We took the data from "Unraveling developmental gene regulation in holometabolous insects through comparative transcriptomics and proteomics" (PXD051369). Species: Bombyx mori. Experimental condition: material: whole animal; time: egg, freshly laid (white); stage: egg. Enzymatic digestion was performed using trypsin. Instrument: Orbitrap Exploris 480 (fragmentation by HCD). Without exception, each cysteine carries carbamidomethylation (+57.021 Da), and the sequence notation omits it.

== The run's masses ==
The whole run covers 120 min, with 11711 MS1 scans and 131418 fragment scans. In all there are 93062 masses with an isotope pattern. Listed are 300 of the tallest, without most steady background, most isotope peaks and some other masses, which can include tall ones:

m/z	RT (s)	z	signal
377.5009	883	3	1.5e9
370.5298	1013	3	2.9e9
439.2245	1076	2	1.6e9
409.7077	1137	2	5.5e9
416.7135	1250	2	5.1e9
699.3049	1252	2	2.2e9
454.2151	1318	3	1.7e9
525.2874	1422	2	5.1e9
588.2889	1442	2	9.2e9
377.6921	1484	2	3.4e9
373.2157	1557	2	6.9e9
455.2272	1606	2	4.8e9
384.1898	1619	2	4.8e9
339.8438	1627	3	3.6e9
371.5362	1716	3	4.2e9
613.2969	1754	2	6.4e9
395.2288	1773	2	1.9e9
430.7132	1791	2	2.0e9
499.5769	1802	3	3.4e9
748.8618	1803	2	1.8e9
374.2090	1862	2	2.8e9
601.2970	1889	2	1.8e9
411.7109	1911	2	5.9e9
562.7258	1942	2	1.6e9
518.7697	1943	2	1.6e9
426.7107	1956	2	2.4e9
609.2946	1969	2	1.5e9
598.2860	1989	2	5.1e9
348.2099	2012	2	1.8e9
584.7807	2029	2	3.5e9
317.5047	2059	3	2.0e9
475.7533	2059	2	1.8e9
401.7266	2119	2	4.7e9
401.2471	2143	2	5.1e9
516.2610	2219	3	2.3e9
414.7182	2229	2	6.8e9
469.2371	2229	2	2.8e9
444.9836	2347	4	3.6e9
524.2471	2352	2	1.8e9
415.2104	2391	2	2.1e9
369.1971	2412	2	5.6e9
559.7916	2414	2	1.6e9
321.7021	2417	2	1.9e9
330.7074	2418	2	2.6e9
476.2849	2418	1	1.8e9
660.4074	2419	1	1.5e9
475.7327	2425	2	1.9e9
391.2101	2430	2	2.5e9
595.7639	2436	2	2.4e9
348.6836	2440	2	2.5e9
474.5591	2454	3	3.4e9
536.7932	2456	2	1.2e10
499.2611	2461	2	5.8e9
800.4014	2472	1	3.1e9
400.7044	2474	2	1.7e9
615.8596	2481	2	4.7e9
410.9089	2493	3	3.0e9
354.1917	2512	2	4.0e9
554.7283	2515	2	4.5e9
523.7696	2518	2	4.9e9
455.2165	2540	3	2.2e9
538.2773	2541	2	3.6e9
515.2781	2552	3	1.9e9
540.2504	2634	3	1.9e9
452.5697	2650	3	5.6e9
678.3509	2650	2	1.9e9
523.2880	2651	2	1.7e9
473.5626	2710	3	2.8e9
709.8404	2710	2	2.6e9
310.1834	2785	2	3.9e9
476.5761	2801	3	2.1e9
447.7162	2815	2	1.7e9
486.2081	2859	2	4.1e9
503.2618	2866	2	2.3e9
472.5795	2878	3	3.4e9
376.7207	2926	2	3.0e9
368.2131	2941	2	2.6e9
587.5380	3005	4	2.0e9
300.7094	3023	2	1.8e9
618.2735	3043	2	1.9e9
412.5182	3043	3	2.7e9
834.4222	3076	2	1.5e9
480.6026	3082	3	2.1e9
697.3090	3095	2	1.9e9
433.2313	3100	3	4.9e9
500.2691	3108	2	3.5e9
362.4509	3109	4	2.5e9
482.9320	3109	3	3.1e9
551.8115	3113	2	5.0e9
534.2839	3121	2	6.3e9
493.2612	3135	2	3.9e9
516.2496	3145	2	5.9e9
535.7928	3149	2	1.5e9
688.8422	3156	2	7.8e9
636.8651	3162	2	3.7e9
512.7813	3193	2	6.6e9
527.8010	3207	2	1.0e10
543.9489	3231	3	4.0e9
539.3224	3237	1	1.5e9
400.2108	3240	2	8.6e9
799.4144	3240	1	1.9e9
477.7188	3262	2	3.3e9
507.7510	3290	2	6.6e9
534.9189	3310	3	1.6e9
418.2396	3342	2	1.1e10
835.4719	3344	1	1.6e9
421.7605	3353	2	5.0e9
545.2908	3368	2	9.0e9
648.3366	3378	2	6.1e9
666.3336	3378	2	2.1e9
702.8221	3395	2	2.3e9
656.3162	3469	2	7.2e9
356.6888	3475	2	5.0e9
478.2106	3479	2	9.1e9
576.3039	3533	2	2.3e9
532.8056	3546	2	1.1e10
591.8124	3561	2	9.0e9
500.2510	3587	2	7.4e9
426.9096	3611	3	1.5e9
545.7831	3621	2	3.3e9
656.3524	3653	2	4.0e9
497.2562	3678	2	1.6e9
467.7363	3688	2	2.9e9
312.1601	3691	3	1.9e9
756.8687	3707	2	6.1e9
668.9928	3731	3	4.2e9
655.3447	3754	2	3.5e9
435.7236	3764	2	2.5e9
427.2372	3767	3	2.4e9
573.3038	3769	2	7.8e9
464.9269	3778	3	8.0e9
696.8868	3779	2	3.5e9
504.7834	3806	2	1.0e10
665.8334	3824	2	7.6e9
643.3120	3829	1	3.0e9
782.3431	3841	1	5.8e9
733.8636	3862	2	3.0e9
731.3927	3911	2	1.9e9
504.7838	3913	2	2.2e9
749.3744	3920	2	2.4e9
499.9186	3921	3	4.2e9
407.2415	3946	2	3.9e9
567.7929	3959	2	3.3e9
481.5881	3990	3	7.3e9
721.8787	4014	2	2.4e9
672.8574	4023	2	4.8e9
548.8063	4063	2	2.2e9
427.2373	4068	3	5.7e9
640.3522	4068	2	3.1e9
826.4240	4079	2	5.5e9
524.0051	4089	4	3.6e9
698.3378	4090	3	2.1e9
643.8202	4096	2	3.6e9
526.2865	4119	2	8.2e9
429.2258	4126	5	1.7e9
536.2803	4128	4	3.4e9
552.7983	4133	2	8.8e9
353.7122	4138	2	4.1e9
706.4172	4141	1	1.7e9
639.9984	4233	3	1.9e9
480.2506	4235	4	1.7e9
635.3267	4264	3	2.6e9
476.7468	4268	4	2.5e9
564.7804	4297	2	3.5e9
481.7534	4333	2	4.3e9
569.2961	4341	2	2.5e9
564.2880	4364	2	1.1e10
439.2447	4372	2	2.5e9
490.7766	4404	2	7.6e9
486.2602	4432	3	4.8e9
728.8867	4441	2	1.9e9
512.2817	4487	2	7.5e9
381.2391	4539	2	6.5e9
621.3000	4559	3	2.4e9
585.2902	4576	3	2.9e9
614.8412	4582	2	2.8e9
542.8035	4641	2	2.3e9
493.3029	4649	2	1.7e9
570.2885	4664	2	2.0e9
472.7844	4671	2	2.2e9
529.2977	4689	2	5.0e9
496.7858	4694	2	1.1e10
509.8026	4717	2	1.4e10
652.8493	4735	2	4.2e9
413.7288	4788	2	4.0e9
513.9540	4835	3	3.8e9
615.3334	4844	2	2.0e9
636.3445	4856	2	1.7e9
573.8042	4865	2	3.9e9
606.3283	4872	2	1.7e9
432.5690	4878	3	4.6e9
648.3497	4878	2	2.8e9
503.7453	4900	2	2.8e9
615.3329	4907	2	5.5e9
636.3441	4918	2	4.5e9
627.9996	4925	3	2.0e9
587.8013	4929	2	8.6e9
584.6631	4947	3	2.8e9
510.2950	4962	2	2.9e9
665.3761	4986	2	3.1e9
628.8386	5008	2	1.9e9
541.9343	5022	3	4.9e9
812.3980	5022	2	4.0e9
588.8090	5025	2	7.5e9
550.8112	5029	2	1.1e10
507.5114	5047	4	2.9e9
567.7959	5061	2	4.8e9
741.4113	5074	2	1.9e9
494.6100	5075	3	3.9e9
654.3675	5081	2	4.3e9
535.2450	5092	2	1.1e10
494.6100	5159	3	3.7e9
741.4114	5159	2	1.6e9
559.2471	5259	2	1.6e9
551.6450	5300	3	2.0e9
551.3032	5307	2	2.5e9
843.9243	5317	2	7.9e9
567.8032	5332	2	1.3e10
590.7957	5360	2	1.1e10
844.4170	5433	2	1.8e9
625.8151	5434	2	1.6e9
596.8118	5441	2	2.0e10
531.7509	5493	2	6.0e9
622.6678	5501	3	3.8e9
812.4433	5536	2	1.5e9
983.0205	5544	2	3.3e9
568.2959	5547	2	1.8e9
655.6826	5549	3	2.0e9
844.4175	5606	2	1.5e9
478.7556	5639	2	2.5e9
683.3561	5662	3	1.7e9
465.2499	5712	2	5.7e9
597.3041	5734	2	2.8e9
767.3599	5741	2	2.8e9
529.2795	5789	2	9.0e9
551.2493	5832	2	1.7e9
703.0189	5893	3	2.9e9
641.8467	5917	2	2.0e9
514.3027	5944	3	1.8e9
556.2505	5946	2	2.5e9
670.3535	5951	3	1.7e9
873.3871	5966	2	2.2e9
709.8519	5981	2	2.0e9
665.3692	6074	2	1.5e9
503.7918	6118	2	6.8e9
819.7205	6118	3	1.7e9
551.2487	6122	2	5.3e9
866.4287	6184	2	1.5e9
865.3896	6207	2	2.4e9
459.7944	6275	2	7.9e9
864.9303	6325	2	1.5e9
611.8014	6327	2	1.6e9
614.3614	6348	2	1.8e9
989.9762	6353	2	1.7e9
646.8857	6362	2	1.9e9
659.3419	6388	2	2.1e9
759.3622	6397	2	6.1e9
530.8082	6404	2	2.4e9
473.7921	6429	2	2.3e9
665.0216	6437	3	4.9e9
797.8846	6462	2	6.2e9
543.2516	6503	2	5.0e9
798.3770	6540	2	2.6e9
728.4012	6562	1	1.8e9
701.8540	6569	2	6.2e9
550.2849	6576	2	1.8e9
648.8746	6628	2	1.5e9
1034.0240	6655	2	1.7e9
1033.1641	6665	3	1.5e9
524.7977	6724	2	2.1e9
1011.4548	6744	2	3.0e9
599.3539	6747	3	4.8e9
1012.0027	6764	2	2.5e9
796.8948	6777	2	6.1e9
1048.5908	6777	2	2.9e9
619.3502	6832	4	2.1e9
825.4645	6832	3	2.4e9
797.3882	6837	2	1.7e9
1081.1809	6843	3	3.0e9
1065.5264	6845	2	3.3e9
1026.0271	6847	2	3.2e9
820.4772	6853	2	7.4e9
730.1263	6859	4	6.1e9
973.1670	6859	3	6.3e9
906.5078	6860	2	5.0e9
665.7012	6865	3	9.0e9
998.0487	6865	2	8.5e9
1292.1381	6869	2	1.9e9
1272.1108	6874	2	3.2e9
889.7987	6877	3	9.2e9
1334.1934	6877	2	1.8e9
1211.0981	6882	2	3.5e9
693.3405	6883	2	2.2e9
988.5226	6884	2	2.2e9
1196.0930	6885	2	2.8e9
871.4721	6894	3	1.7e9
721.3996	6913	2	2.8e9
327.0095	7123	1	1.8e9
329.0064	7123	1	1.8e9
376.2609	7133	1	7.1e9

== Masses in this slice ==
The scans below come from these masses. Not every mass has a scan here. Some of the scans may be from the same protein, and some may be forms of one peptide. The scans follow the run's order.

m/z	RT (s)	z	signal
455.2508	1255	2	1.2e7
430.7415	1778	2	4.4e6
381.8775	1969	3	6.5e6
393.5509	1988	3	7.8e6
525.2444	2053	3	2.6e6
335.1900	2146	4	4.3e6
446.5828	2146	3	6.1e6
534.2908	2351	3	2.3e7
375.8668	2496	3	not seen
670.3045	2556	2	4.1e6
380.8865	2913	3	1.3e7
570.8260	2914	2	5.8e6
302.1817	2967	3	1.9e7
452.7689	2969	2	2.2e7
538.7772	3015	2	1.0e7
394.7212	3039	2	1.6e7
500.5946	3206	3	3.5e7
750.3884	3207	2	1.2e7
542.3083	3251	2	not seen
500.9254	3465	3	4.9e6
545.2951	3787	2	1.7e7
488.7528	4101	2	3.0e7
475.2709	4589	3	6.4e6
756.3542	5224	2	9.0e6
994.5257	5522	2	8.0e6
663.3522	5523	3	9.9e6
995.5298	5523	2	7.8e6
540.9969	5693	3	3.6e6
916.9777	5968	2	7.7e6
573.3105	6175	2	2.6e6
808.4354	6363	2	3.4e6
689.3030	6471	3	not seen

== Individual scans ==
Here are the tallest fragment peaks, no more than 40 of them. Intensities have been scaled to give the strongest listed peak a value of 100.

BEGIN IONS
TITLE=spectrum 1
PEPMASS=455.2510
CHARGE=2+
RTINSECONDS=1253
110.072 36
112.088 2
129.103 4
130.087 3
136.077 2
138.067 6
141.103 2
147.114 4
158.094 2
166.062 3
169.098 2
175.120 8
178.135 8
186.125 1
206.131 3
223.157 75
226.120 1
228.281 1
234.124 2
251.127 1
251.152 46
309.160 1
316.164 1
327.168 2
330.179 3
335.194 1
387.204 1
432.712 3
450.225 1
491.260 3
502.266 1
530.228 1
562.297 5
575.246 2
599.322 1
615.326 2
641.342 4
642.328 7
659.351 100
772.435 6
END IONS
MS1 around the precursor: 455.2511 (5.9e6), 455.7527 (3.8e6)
What it could be: unidentified

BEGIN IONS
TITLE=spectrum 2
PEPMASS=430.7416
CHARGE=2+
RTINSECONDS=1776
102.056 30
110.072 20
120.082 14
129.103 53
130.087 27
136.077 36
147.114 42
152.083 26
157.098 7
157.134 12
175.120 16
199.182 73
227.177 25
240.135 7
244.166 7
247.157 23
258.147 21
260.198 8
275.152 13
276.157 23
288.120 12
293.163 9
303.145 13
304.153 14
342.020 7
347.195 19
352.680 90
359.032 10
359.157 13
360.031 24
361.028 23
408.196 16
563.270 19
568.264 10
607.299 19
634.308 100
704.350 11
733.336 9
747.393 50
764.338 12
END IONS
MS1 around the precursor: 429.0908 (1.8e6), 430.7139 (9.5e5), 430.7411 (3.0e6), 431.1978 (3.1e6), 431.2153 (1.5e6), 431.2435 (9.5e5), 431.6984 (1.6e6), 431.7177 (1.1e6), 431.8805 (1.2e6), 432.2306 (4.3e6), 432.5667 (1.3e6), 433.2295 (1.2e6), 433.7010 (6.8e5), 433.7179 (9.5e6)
What it could be:
1) ILASEAEK - 0.99
Source protein: Band 7 domain-containing protein (A0A8R2R6Q3)
Explained peaks: 634.31 [y6] | 199.18 [a2] | 129.10 [y1-H2O] | 747.39 [y7] | 147.11 [y1] | 102.06 [immonium E] | 130.09 [y1-NH3] | 227.18 [b2] | 276.16 [y2] | 258.15 [y2-H2O] | 347.20 [y3] | 563.27 [y5] | 359.16 [int(ASEA)] | 288.12 [int(ASE)]

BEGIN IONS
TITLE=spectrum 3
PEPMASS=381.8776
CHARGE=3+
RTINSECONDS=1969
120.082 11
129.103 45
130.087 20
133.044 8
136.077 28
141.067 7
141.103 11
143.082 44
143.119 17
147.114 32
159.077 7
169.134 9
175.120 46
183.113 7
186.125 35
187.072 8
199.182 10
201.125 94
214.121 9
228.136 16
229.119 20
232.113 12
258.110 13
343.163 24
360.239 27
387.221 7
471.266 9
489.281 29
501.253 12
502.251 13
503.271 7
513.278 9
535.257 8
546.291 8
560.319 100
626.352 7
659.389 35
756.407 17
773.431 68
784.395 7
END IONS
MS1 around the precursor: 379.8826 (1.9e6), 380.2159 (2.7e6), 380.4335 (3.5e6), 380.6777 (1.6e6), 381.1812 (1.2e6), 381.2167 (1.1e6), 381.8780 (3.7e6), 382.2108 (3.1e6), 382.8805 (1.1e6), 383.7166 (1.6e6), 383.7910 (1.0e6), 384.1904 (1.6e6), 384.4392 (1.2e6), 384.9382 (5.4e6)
What it could be:
1) AADINVAEGKR - 0.99
Source protein: Band 7 domain-containing protein (A0A8R2R6Q3)
Explained peaks: 560.32 [y5] | 201.13 [int(DI-CO)] | 773.43 [y7] | 175.12 [y1] | 143.08 [b2] | 186.13 [int(GK)] | 659.39 [y6] | 489.28 [y4] | 360.24 [y3] | 343.16 [int(DIN)] | 229.12 [int(DI)] | 756.41 [y7-NH3] | 228.14 [int(IN)] | 258.11 [b3] | 214.12 [int(NV)] | 471.27 [y4-H2O] | 187.07 [int(AD)] | 784.40 [b8] | 159.08 [int(AD-CO)] | 387.22 [y7²⁺]

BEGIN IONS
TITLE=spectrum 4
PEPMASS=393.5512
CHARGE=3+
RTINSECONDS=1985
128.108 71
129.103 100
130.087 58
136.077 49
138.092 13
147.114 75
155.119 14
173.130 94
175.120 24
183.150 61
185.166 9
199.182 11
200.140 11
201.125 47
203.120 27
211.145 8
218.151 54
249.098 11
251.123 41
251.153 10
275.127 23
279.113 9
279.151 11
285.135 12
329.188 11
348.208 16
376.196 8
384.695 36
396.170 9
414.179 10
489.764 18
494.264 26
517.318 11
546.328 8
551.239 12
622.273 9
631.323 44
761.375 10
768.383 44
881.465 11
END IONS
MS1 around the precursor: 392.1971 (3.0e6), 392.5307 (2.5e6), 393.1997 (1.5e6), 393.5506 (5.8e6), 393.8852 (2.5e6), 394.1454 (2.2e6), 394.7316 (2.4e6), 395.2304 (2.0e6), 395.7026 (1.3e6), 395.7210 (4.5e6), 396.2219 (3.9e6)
What it could be:
1) VTPIHHFEAK - 0.99
Source protein: peptidylprolyl isomerase (FKBP59 homologue, Q5CCL2)
Explained peaks: 129.10 [y1-H2O] | 173.13 [a2] | 147.11 [y1] | 183.15 [int(PI-CO)] | 130.09 [y1-NH3] | 218.15 [y2] | 201.13 [b2] | 631.32 [y5] | 768.38 [y6] | 384.70 [y6²⁺] | 494.26 [y4] | 275.13 [int(HH)] | 489.76 [y8²⁺] | 348.21 [int(PIH)] | 285.14 [int(HF)] | 551.24 [int(HHFE)] | 200.14 [y2-H2O] | 881.47 [y7] | 251.15 [int(IH)] | 761.38 [int(PIHHFE)] | 414.18 [int(HFE)] | 396.17 [int(HFE-H2O)] | 211.15 [int(PI)]

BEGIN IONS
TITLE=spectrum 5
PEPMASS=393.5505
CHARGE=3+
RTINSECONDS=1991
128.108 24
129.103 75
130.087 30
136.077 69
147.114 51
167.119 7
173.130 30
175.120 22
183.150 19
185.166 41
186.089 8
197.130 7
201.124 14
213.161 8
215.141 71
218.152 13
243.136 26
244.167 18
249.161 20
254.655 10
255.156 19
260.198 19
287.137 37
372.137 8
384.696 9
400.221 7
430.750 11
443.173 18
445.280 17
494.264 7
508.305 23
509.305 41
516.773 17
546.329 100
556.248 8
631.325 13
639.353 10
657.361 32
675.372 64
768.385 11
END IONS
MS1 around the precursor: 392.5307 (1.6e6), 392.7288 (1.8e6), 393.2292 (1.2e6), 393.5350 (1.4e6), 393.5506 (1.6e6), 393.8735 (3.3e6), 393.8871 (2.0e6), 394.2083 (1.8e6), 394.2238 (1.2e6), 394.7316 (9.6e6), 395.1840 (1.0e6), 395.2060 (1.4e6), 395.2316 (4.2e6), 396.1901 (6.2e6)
Same precursor as scan 4 and at about the same time. Shared peaks include scan 4's b2, y1, y2, y4, y5, y6 and y6²⁺.
What it could be:
1) VTPIHHFEAK - 0.99
Source protein: peptidylprolyl isomerase (FKBP59 homologue, Q5CCL2)
Explained peaks: 129.10 [y1-H2O] | 147.11 [y1] | 173.13 [a2] | 130.09 [y1-NH3] | 516.77 [b9²⁺] | 201.12 [b2] | 631.33 [y5] | 218.15 [y2] | 768.39 [y6] | 384.70 [y6²⁺] | 494.26 [y4]

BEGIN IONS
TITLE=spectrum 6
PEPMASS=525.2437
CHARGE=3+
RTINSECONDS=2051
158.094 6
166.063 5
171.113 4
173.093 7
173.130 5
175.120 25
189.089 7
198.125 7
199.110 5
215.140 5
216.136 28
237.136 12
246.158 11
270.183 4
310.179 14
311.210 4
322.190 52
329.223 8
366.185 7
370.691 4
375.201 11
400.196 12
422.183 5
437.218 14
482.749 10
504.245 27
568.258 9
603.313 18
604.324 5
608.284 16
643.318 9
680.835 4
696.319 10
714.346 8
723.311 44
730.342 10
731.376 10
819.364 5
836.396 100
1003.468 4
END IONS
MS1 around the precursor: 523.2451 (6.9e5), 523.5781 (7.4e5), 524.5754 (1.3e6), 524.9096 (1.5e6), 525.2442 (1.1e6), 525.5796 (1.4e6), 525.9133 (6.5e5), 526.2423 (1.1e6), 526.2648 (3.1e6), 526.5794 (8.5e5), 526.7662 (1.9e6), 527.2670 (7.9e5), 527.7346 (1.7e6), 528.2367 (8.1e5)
What it could be:
1) VHEAMQM(ox)QVEAER - 0.99
Source protein: Band 7 domain-containing protein (A0A8R2R6Q3)
Explained peaks: 504.25 [y4] | 175.12 [y1] | 603.31 [y5] | 437.22 [b4] | 237.14 [b2] | 375.20 [y3] | 696.32 [b6] | 731.38 [y6] | 568.26 [b5] | 714.35 [y6-NH3] | 158.09 [y1-NH3] | 422.18 [b7²⁺]

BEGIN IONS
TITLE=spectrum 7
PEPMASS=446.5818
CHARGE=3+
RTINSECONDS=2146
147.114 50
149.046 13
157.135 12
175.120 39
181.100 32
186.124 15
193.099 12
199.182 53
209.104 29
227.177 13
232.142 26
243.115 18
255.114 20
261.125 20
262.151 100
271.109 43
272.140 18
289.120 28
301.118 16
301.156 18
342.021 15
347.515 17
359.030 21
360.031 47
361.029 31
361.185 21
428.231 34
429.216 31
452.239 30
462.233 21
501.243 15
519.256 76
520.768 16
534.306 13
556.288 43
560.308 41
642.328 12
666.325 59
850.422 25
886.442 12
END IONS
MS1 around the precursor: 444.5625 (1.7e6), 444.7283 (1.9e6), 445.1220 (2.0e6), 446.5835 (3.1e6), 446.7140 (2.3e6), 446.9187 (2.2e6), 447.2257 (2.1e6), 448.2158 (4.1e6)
What it could be:
1) LIAHALADRDSR - 0.90
Source protein: Band 7 domain-containing protein (A0A8R2R6Q3)
Explained peaks: 262.15 [y2] | 199.18 [a2] | 556.29 [y10²⁺] | 175.12 [y1] | 452.24 [y8²⁺] | 347.52 [y9³⁺] | 520.77 [y9²⁺] | 227.18 [b2] | 886.44 [y8-NH3]

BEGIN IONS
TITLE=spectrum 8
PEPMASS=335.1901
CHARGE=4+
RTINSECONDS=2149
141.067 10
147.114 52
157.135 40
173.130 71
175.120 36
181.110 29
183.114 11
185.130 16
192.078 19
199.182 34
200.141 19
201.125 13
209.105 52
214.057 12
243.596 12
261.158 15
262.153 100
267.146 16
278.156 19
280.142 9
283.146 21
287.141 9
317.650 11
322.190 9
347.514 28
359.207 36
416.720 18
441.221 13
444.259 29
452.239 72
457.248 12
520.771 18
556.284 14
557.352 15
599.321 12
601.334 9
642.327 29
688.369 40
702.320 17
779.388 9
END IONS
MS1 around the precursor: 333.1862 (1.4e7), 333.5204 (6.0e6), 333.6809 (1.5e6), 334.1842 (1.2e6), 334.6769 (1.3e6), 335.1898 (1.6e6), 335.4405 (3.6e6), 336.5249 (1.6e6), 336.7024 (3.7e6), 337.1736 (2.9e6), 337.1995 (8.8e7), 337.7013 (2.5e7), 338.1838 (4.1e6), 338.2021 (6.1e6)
The same neutral mass as scan 7, in a different charge state and at about the same time. The peaks in common include scan 7's y1, y2, y8²⁺, y9²⁺, y9³⁺ and y10²⁺.
What it could be:
1) LIAHALADRDSR - 0.99
Source protein: Band 7 domain-containing protein (A0A8R2R6Q3)
Explained peaks: 262.15 [y2] | 452.24 [y8²⁺] | 175.12 [y1] | 199.18 [a2] | 347.51 [y9³⁺] | 520.77 [y9²⁺] | 416.72 [y7²⁺] | 702.32 [y6-NH3] | 267.15 [y4²⁺] | 556.28 [y10²⁺] | 322.19 [int(IAH)] | 280.14 [int(AHA)]

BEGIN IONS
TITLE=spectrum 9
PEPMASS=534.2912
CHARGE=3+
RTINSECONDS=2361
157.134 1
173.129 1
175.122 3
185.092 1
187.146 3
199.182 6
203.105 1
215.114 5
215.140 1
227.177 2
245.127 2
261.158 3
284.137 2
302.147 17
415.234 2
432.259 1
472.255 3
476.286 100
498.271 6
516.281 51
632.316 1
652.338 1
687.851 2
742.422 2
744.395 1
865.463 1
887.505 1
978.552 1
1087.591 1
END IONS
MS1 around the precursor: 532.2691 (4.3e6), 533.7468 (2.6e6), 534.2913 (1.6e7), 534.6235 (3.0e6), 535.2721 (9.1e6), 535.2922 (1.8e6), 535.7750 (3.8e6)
Against scan 2, the neutral mass is about 740.38 Da heavier. The peaks in common include that scan's b2. Moved by the same mass: scan 2's y1 to 887.51 (y7 here), y3 to 1087.59 (y9 here).
What it could be:
1) ILASEAEKQEQINK - 0.90
Source protein: Band 7 domain-containing protein (A0A8R2R6Q3)
Explained peaks: 199.18 [a2] | 261.16 [y2] | 227.18 [b2] | 687.85 [y12²⁺] | 744.40 [y13²⁺] | 652.34 [y11²⁺] | 1087.59 [y9] | 887.51 [y7]

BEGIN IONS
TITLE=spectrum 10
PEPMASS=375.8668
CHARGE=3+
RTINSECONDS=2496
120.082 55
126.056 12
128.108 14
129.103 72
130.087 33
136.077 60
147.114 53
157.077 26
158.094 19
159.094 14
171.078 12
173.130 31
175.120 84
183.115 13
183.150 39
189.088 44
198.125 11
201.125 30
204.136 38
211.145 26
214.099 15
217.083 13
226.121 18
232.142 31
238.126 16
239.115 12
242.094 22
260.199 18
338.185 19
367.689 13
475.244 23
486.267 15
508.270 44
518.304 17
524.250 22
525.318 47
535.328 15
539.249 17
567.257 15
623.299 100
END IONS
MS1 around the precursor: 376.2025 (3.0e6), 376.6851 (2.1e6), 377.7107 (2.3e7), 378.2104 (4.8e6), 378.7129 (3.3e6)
What it could be:
1) THLDALHYR - 0.98
Source protein: DNA replication licensing factor MCM4 (A0A8R2M3X2)
Explained peaks: 175.12 [y1] | 136.08 [immonium Y] | 475.24 [y3] | 338.19 [y2] | 158.09 [y1-NH3] | 238.13 [y3²⁺] | 239.12 [b2]

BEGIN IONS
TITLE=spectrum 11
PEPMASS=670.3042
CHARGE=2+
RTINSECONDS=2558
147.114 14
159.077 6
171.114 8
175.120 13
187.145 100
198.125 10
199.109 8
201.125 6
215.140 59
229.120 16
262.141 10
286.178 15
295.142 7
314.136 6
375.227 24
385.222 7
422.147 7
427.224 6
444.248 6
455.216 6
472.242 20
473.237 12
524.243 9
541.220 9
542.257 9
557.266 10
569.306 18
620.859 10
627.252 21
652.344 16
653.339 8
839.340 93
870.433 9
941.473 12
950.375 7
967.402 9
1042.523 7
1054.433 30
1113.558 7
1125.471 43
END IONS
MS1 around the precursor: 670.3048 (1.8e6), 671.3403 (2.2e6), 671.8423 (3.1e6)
What it could be:
1) TLASQPDCYER - 0.99
Source protein: DNA replication licensing factor MCM4 (A0A8R2M3X2)
Explained peaks: 187.15 [a2] | 839.34 [y6] | 215.14 [b2] | 1125.47 [y9] | 1054.43 [y8] | 286.18 [b3] | 175.12 [y1] | 967.40 [y7] | 950.38 [y7-NH3] | 159.08 [int(AS)]

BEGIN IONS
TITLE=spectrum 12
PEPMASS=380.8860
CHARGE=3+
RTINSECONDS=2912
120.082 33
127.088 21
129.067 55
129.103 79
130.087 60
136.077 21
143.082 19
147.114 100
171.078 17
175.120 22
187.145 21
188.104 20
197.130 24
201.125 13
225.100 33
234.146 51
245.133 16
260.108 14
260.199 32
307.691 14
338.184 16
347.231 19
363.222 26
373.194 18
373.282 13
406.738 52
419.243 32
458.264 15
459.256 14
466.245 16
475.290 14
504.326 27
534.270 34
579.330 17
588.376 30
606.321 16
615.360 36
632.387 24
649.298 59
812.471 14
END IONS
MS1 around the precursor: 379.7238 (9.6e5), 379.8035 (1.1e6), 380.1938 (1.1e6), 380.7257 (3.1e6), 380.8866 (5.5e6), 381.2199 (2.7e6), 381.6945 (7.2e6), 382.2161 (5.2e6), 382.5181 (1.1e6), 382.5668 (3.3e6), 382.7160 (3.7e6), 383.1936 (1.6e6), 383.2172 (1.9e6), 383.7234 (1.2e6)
What it could be:
1) NTLSHLQISK - 0.99
Source protein: Mitochondrial ATP synthase regulatory component factor B (A0A8R1WLB2)
Explained peaks: 147.11 [y1] | 129.10 [y1-H2O] | 130.09 [y1-NH3] | 406.74 [y7²⁺] | 234.15 [y2] | 588.38 [y5] | 363.22 [y6²⁺] | 188.10 [a2] | 347.23 [y3] | 338.18 [int(LSH)] | 466.25 [int(SHLQ)] | 458.26 [y4-NH3] | 475.29 [y4] | 812.47 [y7]

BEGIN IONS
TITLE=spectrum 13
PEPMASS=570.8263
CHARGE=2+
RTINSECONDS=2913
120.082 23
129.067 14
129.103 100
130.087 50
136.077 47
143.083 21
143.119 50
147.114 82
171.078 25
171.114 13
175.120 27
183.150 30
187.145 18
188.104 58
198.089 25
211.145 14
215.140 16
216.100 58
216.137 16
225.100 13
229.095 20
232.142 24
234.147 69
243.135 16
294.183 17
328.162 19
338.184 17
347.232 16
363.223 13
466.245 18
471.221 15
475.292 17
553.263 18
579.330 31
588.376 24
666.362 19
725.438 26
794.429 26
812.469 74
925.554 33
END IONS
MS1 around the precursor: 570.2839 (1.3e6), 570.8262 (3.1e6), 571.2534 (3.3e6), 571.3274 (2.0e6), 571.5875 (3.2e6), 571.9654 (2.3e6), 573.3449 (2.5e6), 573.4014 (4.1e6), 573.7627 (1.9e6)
The same neutral mass as scan 12, in a different charge state and at about the same time. Recurring here: that scan's y1, y2, y3, y4, y5, y6²⁺ and y7.
What it could be:
1) NTLSHLQISK - 0.99
Source protein: Mitochondrial ATP synthase regulatory component factor B (A0A8R1WLB2)
Explained peaks: 129.10 [y1-H2O] | 147.11 [y1] | 812.47 [y7] | 234.15 [y2] | 216.10 [b2] | 188.10 [a2] | 130.09 [y1-NH3] | 925.55 [y8] | 725.44 [y6] | 794.43 [b7] | 198.09 [b2-H2O] | 588.38 [y5] | 666.36 [b6] | 466.25 [int(SHLQ)] | 187.15 [int(TL-CO)] | 338.18 [int(LSH)] | 475.29 [y4] | 215.14 [int(TL)] | 347.23 [y3] | 216.14 [y2-H2O] | 225.10 [int(SH)] | 363.22 [y6²⁺]

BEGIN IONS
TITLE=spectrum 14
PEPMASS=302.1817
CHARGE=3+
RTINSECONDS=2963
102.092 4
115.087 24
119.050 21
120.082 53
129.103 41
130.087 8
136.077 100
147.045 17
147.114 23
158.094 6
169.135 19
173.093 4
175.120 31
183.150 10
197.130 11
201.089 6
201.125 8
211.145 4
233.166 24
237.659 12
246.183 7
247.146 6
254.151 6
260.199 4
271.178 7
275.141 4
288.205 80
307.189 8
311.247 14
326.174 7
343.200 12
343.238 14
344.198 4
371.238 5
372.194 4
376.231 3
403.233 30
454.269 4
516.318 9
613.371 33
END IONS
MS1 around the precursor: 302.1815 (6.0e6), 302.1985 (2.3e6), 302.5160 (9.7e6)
What it could be:
1) YKPLDLR - 0.99
Source protein: Large ribosomal subunit protein uL29 (RpL35, Q5UAQ4)
Explained peaks: 136.08 [immonium Y] | 288.21 [y2] | 613.37 [y5] | 175.12 [y1] | 403.23 [y3] | 183.15 [int(PL-CO)] | 516.32 [y4] | 307.19 [y5²⁺] | 326.17 [int(PLD)] | 271.18 [y2-NH3] | 158.09 [y1-NH3] | 371.24 [y6²⁺] | 275.14 [b2-NH3] | 372.19 [b3-NH3] | 211.15 [int(PL)] | 454.27 [int(KPLD)]

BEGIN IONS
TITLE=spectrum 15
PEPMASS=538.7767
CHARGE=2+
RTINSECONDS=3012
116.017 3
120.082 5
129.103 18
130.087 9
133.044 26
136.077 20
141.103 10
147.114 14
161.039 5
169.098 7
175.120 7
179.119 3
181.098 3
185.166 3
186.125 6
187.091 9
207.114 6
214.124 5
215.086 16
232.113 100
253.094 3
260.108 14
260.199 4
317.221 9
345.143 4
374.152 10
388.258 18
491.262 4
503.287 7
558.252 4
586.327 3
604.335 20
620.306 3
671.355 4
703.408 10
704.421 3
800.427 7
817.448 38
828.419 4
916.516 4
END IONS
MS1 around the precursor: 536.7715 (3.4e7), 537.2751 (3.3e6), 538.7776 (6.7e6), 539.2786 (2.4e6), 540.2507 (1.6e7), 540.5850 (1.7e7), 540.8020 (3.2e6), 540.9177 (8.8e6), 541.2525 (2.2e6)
What it could be:
1) CVNVTDAGLK - 0.99
Source protein: Mitochondrial ATP synthase regulatory component factor B (A0A8R1WLB2)
Explained peaks: 232.11 [a2] | 817.45 [y8] | 133.04 [a1] | 604.34 [y6] | 129.10 [y1-H2O] | 388.26 [y4] | 260.11 [b2] | 147.11 [y1] | 374.15 [b3] | 703.41 [y7] | 130.09 [y1-NH3] | 317.22 [y3] | 503.29 [y5] | 800.43 [y8-NH3] | 916.52 [y9] | 260.20 [y2] | 345.14 [int(TDAG)] | 586.33 [y6-H2O]

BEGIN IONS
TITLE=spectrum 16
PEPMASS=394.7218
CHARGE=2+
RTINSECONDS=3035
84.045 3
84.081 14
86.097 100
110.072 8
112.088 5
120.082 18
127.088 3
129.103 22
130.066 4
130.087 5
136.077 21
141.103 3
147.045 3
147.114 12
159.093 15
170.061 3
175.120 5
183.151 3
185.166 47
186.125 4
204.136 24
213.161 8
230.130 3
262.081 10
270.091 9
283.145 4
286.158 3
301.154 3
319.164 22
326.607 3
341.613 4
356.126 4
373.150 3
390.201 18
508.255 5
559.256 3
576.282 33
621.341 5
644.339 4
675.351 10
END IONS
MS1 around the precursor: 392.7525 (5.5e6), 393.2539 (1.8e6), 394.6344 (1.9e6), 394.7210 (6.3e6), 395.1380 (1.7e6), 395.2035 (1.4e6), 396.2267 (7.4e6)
What it could be:
1) IVWADGK - 0.99
Source protein: Mitochondrial ATP synthase regulatory component factor B (A0A8R1WLB2)
Explained peaks: 86.10 [immonium L/I] | 185.17 [a2] | 576.28 [y5] | 204.14 [y2] | 129.10 [y1-H2O] | 319.16 [y3] | 390.20 [y4] | 159.09 [immonium W] | 84.08 [immonium K-NH3] | 147.11 [y1] | 675.35 [y6] | 213.16 [b2] | 130.09 [y1-NH3] | 186.13 [y2-H2O] | 301.15 [y3-H2O] | 559.26 [y5-NH3] | 286.16 [int(VW)]

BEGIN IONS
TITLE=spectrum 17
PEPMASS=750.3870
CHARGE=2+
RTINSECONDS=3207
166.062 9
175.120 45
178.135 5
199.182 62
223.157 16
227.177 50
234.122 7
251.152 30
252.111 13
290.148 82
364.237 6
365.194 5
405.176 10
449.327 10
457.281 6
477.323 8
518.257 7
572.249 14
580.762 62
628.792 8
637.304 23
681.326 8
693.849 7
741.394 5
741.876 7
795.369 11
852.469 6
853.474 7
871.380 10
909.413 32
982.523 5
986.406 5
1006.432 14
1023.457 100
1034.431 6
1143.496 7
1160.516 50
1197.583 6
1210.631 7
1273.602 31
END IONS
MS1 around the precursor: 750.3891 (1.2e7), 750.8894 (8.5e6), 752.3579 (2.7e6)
What it could be:
1) IILHNNNYIDDR - 0.99
Source protein: Mitochondrial ATP synthase regulatory component factor B (A0A8R1WLB2)
Explained peaks: 1023.46 [y8] | 290.15 [y2] | 580.76 [y9²⁺] | 199.18 [a2] | 227.18 [b2] | 1160.52 [y9] | 175.12 [y1] | 909.41 [y7] | 1273.60 [y10] | 251.15 [int(LH)] | 637.30 [y10²⁺] | 223.16 [int(LH-CO)] | 1006.43 [y8-NH3] | 572.25 [y9-NH3²⁺] | 252.11 [int(HN)] | 795.37 [y6] | 449.33 [a4] | 405.18 [y3] | 681.33 [y5] | 477.32 [b4] | 628.79 [y10-NH3²⁺] | 1210.63 [b10] | 1143.50 [y9-NH3] | 741.88 [precursor-NH3²⁺] | 518.26 [y4] | 693.85 [y11²⁺] | 364.24 [int(ILH)] | 365.19 [int(LHN)] | 982.52 [b8]

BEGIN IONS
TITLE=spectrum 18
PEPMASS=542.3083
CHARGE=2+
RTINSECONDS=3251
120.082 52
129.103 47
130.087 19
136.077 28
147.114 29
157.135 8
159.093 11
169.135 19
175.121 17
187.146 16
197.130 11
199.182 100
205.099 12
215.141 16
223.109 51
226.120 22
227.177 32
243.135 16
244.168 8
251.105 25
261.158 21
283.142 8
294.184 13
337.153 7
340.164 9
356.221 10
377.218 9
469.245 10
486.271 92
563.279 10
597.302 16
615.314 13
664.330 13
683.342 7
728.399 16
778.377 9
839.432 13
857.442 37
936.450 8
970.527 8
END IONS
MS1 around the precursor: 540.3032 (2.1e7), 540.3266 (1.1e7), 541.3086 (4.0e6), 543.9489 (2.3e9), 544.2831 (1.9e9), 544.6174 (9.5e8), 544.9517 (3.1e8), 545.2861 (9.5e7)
What it could be:
1) IIEIEPQNK - 0.99
Source protein: peptidylprolyl isomerase (FKBP59 homologue, Q5CCL2)
Explained peaks: 199.18 [a2] | 486.27 [y4] | 129.10 [y1-H2O] | 857.44 [y7] | 227.18 [b2] | 147.11 [y1] | 226.12 [int(PQ)] | 261.16 [y2] | 130.09 [y1-NH3] | 215.14 [int(IE-CO)] | 728.40 [y6] | 243.14 [int(IE)] | 597.30 [y5-H2O] | 615.31 [y5] | 839.43 [y7-H2O] | 469.25 [y4-NH3] | 356.22 [b3] | 340.16 [int(PQN)] | 970.53 [y8]

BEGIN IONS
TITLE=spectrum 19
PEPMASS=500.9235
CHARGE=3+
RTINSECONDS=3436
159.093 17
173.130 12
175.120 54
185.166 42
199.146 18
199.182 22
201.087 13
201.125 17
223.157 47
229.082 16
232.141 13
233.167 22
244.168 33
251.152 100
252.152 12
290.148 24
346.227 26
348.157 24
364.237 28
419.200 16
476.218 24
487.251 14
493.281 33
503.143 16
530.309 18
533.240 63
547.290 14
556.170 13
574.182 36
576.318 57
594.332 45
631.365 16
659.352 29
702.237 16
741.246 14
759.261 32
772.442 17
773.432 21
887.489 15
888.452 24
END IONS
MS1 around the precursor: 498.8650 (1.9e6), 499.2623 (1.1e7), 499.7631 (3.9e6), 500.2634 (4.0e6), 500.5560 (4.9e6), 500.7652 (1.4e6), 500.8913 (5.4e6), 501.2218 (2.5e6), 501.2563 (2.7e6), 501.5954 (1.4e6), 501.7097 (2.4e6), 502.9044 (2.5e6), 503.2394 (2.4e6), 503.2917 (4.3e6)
What it could be: unknown

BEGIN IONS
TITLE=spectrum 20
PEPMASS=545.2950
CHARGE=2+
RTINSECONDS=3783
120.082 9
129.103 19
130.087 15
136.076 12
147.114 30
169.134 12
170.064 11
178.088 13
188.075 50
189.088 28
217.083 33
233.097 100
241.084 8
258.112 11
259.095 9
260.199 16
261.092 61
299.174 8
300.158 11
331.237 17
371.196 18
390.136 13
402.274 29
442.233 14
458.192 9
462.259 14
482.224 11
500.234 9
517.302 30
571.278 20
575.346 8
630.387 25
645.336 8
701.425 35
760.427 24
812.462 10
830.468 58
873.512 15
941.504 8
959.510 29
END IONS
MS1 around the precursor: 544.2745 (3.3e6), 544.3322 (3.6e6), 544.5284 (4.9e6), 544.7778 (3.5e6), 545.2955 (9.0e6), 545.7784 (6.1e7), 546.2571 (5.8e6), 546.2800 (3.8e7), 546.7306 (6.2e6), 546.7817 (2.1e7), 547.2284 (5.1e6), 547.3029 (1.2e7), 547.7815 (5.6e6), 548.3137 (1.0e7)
What it could be:
1) SEIGQISLDK - 0.98
Source protein: Band 7 domain-containing protein (A0A8R2R6Q3)
Explained peaks: 217.08 [b2] | 147.11 [y1] | 189.09 [a2] | 760.43 [y7] | 129.10 [y1-H2O] | 873.51 [y8] | 130.09 [y1-NH3] | 462.26 [y4] | 575.35 [y5]
Probable second peptide in the scan: MEEALDAAIK (2+, m/z 545.78): 260.20 [y2] | 261.09 [b2] | 331.24 [y3] | 390.14 [b3] | 402.27 [y4] | 517.30 [y5] | 630.39 [y6] | 701.43 [y7] | 830.47 [y8] | 959.51 [y9]

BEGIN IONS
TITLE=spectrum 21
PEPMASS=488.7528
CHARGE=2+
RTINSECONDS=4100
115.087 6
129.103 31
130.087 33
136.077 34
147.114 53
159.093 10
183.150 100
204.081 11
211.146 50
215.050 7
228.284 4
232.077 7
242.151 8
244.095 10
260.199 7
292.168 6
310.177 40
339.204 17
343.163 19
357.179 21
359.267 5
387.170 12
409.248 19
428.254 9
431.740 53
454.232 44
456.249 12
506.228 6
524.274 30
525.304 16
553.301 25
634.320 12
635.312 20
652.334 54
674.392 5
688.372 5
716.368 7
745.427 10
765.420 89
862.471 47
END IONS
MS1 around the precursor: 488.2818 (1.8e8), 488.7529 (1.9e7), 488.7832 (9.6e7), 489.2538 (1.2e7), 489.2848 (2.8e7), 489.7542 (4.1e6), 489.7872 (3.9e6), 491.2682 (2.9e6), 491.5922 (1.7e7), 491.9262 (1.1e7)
What it could be:
1) ACAEWVLK - 0.90
Source protein: Mitochondrial ATP synthase regulatory component factor B (A0A8R1WLB2)
Explained peaks: 147.11 [y1] | 130.09 [y1-NH3] | 129.10 [y1-H2O] | 204.08 [a2] | 159.09 [immonium W] | 745.43 [y6] | 260.20 [y2] | 232.08 [b2] | 359.27 [y3] | 674.39 [y5]

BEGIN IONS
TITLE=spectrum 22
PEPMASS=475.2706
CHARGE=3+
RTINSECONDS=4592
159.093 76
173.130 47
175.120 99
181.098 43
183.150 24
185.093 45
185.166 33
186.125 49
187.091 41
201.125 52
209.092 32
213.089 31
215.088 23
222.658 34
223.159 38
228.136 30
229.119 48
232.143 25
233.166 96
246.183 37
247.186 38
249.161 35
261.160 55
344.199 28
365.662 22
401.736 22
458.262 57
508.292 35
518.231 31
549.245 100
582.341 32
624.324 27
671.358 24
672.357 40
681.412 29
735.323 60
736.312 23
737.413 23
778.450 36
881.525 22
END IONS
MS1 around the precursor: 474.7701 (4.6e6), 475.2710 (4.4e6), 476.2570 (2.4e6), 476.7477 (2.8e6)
What it could be:
1) ESLNVSIVHAINK - 0.90
Source protein: Band 7 domain-containing protein (A0A8R2R6Q3)
Explained peaks: 261.16 [y2] | 582.34 [y5] | 681.41 [y6] | 881.53 [y8]

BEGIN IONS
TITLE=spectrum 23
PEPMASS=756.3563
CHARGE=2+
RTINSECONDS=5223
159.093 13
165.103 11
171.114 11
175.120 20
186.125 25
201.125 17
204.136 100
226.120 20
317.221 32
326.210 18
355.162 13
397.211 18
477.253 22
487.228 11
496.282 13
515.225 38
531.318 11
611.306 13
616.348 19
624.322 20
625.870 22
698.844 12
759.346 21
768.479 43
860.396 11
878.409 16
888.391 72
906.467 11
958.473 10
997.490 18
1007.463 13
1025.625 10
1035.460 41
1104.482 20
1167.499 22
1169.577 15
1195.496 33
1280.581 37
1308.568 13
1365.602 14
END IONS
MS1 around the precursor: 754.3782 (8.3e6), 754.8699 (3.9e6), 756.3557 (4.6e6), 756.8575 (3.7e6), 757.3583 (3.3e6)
What it could be:
1) DRNEPFEFCLGK - 0.99
Source protein: peptidylprolyl isomerase (FKBP59 homologue, Q5CCL2)
Explained peaks: 204.14 [y2] | 888.39 [b7] | 1035.46 [b8] | 515.23 [b4] | 1280.58 [a10] | 1195.50 [b9] | 317.22 [y3] | 186.13 [y2-H2O] | 1167.50 [a9] | 477.25 [y4] | 759.35 [b6] | 624.32 [y5] | 997.49 [y8] | 1365.60 [b11] | 1308.57 [b10] | 1007.46 [a8] | 698.84 [y11²⁺] | 860.40 [a7] | 171.11 [int(LG)] | 487.23 [a4]

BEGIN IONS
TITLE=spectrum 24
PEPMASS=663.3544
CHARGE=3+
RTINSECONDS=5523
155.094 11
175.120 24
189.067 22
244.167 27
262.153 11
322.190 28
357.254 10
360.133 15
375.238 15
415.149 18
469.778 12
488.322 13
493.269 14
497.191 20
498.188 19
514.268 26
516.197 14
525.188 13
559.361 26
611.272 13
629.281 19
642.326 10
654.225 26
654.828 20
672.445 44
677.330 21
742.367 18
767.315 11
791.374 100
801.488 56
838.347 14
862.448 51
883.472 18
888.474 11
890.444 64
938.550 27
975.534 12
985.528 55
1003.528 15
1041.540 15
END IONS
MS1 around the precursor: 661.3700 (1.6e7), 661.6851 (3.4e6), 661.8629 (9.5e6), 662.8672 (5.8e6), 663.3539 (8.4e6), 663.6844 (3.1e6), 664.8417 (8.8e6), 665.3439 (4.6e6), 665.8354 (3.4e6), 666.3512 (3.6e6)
What it could be:
1) RIEDYNVLPSDDTILPK - 0.99
Source protein: Mitochondrial ATP synthase regulatory component factor B (A0A8R1WLB2)
Explained peaks: 791.37 [b6] | 890.44 [b7] | 985.53 [y9] | 862.45 [a7] | 244.17 [y2] | 514.27 [b4] | 677.33 [b5] | 629.28 [int(PSDDTI)] | 415.15 [int(PSDD)] | 1003.53 [b8] | 493.27 [y9²⁺] | 516.20 [int(PSDDT)] | 975.53 [a8] | 888.47 [y8] | 357.25 [y3]

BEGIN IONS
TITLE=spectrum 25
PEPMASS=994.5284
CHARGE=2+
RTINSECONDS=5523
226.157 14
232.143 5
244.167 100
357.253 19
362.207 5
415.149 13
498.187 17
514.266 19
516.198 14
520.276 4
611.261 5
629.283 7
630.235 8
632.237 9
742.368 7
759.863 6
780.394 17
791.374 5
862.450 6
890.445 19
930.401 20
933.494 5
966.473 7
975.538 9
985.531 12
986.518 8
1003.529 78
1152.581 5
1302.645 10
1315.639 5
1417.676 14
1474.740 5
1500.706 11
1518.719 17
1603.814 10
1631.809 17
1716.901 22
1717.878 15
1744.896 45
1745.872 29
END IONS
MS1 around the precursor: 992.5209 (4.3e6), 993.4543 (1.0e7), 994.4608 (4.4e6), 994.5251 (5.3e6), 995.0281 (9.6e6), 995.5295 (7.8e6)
Same neutral mass as scan 24, at another charge and at about the same time. Recurring here: scan 24's b4, b6, b7, b8, y2, y3 and y9.
What it could be:
1) RIEDYNVLPSDDTILPK - 0.99
Source protein: Mitochondrial ATP synthase regulatory component factor B (A0A8R1WLB2)
Explained peaks: 244.17 [y2] | 1003.53 [b8] | 1744.90 [b15] | 1716.90 [a15] | 357.25 [y3] | 890.45 [b7] | 514.27 [b4] | 1518.72 [b13] | 1631.81 [b14] | 226.16 [y2-H2O] | 1417.68 [b12] | 516.20 [int(PSDDT)] | 415.15 [int(PSDD)] | 985.53 [y9] | 1500.71 [b13-H2O] | 1302.65 [b11] | 1603.81 [a14] | 975.54 [a8] | 629.28 [int(PSDDTI)] | 759.86 [b13²⁺] | 862.45 [a7] | 791.37 [b6]

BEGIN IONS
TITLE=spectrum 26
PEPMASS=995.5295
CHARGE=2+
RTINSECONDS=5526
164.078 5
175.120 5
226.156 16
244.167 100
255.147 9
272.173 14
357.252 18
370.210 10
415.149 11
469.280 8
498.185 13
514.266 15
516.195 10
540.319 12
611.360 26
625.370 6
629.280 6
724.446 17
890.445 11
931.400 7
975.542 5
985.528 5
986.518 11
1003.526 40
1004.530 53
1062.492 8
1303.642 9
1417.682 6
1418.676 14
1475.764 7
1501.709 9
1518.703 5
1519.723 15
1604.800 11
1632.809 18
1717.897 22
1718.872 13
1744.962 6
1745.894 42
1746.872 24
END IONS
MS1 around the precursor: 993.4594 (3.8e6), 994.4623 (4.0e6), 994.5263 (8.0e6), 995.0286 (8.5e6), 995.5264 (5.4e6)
What it could be:
1) RIEDYNVLPSDDTILPK selected as M+2 - 0.99
Source protein: Mitochondrial ATP synthase regulatory component factor B (A0A8R1WLB2)
Explained peaks: 244.17 [y2] | 1004.53 [b8 M+1] | 1003.53 [b8] | 357.25 [y3] | 226.16 [y2-H2O] | 514.27 [b4] | 1418.68 [b12 M+1] | 1718.87 [y15] | 415.15 [int(PSDD)] | 890.45 [b7] | 516.20 [int(PSDDT)] | 629.28 [int(PSDDTI)] | 1417.68 [b12] | 1518.70 [b13] | 985.53 [y9]

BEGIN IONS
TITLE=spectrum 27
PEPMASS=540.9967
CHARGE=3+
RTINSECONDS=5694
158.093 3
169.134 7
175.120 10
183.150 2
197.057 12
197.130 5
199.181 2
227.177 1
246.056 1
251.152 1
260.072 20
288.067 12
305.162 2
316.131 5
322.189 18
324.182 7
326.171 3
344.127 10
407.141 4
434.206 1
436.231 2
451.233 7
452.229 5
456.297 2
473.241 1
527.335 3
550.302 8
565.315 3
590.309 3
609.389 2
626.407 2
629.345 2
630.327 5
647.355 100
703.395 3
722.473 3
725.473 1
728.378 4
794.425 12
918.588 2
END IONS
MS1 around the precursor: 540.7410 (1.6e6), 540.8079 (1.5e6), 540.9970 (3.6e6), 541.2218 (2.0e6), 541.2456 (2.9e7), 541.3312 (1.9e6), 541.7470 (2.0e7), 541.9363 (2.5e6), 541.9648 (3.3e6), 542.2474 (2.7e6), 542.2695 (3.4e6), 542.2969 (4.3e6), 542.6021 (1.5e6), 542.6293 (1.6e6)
What it could be:
1) HLGGAPGLPVLILHAR - 0.85
Source protein: AB hydrolase-1 domain-containing protein (A0A8R2AKE7)
Explained peaks: 175.12 [y1] | 722.47 [y6] | 590.31 [b7] | 158.09 [y1-NH3] | 703.40 [b8] | 918.59 [y8] | 609.39 [y5] | 436.23 [b5] | 251.15 [b2]

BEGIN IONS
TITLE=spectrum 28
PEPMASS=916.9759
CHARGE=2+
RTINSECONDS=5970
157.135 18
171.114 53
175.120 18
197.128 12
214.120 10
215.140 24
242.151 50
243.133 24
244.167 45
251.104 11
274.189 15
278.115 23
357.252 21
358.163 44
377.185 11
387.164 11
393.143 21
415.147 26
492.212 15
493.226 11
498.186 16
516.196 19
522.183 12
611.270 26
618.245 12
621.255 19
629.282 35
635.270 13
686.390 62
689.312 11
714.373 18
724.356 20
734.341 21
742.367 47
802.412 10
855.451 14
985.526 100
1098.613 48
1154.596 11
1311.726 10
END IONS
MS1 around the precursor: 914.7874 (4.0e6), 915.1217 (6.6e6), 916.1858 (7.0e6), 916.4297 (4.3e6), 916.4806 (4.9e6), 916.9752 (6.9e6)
What it could be:
1) IEDYNVLPSDDTILPK selected as M+1 - 0.99
Source protein: Mitochondrial ATP synthase regulatory component factor B (A0A8R1WLB2)
Explained peaks: 985.53 [y9] | 1098.61 [y10] | 244.17 [y2] | 358.16 [b3] | 629.28 [int(PSDDTI)] | 415.15 [int(PSDD)] | 243.13 [b2] | 215.14 [a2] | 393.14 [int(DYN)] | 734.34 [b6] | 357.25 [y3] | 516.20 [int(PSDDT)] | 492.21 [int(DYNV)] | 635.27 [b5] | 618.25 [b5-NH3] | 522.18 [int(EDYN)] | 377.19 [int(YNV)] | 1311.73 [y12]

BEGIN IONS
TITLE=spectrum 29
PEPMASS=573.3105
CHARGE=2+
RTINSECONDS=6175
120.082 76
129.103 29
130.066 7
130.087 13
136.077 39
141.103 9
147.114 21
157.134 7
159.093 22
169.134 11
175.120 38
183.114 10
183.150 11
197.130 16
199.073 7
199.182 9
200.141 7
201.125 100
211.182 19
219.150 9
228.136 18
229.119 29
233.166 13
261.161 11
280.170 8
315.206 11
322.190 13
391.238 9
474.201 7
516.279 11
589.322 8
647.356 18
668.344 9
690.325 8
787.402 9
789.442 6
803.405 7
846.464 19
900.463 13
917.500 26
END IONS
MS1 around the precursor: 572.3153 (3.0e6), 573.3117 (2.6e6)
What it could be:
1) DLAGSLEEALK - 0.99
Source protein: Probable methylthioribulose-1-phosphate dehydratase (101745355, A0A8R2AFV3)
Explained peaks: 201.13 [a2] | 229.12 [b2] | 129.10 [y1-H2O] | 917.50 [y9] | 147.11 [y1] | 846.46 [y8] | 130.09 [y1-NH3] | 589.32 [y5] | 789.44 [y7]

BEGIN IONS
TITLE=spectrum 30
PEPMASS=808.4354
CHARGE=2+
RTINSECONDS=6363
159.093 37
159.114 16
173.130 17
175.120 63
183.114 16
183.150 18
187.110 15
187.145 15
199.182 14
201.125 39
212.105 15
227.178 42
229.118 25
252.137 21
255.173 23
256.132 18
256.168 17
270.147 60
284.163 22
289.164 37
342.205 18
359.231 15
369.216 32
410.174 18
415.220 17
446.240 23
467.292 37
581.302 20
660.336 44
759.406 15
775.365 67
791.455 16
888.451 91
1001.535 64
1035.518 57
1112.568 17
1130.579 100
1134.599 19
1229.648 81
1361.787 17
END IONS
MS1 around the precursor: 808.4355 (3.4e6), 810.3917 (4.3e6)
What it could be:
1) LSSVVELIDVDEAAR - 0.99
Source protein: DNA replication licensing factor MCM4 (A0A8R2M3X2)
Explained peaks: 1130.58 [y10] | 888.45 [y8] | 1229.65 [y11] | 775.37 [y7] | 1001.54 [y9] | 175.12 [y1] | 270.15 [b3-H2O] | 660.34 [y6] | 227.18 [int(LI)] | 201.13 [b2] | 369.22 [b4-H2O] | 229.12 [int(VE)] | 446.24 [y4] | 342.21 [int(VEL)] | 173.13 [a2] | 1112.57 [y10-H2O] | 415.22 [int(SVVE)] | 183.11 [b2-H2O] | 159.11 [int(SV-CO)] | 187.11 [int(SV)] | 199.18 [int(LI-CO)]

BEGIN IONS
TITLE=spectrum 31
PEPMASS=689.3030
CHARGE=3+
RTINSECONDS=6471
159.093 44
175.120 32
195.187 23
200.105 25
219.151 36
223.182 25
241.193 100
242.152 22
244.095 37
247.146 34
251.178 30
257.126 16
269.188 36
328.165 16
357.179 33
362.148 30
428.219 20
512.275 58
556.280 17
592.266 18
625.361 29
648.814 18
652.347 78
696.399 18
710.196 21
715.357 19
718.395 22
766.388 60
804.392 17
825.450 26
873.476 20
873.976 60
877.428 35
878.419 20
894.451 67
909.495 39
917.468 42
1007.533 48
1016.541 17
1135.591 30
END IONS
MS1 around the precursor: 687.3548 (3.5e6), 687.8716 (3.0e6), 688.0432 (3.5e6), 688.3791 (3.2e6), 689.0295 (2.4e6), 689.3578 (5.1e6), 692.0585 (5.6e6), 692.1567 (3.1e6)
What it could be: no confident match

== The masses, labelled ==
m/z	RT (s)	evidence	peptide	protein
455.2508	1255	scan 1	no label	-
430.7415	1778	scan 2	ILASEAEK	Band 7 domain-containing protein (A0A8R2R6Q3)
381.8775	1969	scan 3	AADINVAEGKR	Band 7 domain-containing protein (A0A8R2R6Q3)
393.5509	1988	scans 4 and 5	VTPIHHFEAK	FKBP59 homologue
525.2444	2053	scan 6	VHEAMQM(ox)QVEAER	Band 7 domain-containing protein (A0A8R2R6Q3)
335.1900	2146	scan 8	LIAHALADRDSR	Band 7 domain-containing protein (A0A8R2R6Q3)
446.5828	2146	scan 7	LIAHALADRDSR	Band 7 domain-containing protein (A0A8R2R6Q3)
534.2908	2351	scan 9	ILASEAEKQEQINK	Band 7 domain-containing protein (A0A8R2R6Q3)
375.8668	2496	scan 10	THLDALHYR	DNA replication licensing factor MCM4 (A0A8R2M3X2)
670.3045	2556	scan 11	TLASQPDCYER	DNA replication licensing factor MCM4 (A0A8R2M3X2)
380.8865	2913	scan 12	NTLSHLQISK	Mitochondrial ATP synthase regulatory component factor B (A0A8R1WLB2)
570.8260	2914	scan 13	NTLSHLQISK	Mitochondrial ATP synthase regulatory component factor B (A0A8R1WLB2)
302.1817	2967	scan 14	YKPLDLR	RpL35
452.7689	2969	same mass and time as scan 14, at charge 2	YKPLDLR	RpL35
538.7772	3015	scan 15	CVNVTDAGLK	Mitochondrial ATP synthase regulatory component factor B (A0A8R1WLB2)
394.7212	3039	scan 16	IVWADGK	Mitochondrial ATP synthase regulatory component factor B (A0A8R1WLB2)
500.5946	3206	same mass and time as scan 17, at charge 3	IILHNNNYIDDR	Mitochondrial ATP synthase regulatory component factor B (A0A8R1WLB2)
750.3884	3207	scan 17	IILHNNNYIDDR	Mitochondrial ATP synthase regulatory component factor B (A0A8R1WLB2)
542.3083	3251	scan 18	IIEIEPQNK	FKBP59 homologue
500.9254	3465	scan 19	no label	-
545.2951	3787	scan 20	SEIGQISLDK	Band 7 domain-containing protein (A0A8R2R6Q3)
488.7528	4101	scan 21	ACAEWVLK	Mitochondrial ATP synthase regulatory component factor B (A0A8R1WLB2)
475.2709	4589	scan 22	ESLNVSIVHAINK	Band 7 domain-containing protein (A0A8R2R6Q3)
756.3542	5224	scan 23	DRNEPFEFCLGK	FKBP59 homologue
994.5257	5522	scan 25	RIEDYNVLPSDDTILPK	Mitochondrial ATP synthase regulatory component factor B (A0A8R1WLB2)
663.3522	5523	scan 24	RIEDYNVLPSDDTILPK	Mitochondrial ATP synthase regulatory component factor B (A0A8R1WLB2)
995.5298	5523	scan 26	RIEDYNVLPSDDTILPK selected as M+2	Mitochondrial ATP synthase regulatory component factor B (A0A8R1WLB2)
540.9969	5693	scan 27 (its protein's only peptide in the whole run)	HLGGAPGLPVLILHAR	AB hydrolase-1 domain-containing protein (A0A8R2AKE7) (rests on one peptide)
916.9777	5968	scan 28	IEDYNVLPSDDTILPK selected as M+1	Mitochondrial ATP synthase regulatory component factor B (A0A8R1WLB2)
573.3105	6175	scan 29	DLAGSLEEALK	Probable methylthioribulose-1-phosphate dehydratase (A0A8R2AFV3)
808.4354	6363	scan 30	LSSVVELIDVDEAAR	DNA replication licensing factor MCM4 (A0A8R2M3X2)
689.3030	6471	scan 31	no label	-

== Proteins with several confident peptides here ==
- Scans 2, 3, 6, 7, 8, 9, 20 and 22: 7 peptides of Band 7 domain-containing protein (A0A8R2R6Q3). These scans cover residues 146-155, 161-173, 196-208, 222-232, 236-249 and 270-281 of its 405 residues.
- Scans 4, 5, 18 and 23: 3 peptides of peptidylprolyl isomerase (FKBP59 homologue, Q5CCL2). These scans cover residues 56-67, 317-326 and 366-374 of its 451 residues.
- Scans 10, 11 and 30: 3 peptides of DNA replication licensing factor MCM4 (A0A8R2M3X2). These scans cover residues 403-411, 439-449 and 739-753 of its 854 residues.
- Scans 12, 13, 15, 16, 17, 21, 24, 25, 26 and 28: 7 peptides of Mitochondrial ATP synthase regulatory component factor B (A0A8R1WLB2). These scans cover residues 81-88, 93-116, 144-155 and 165-184 of its 234 residues.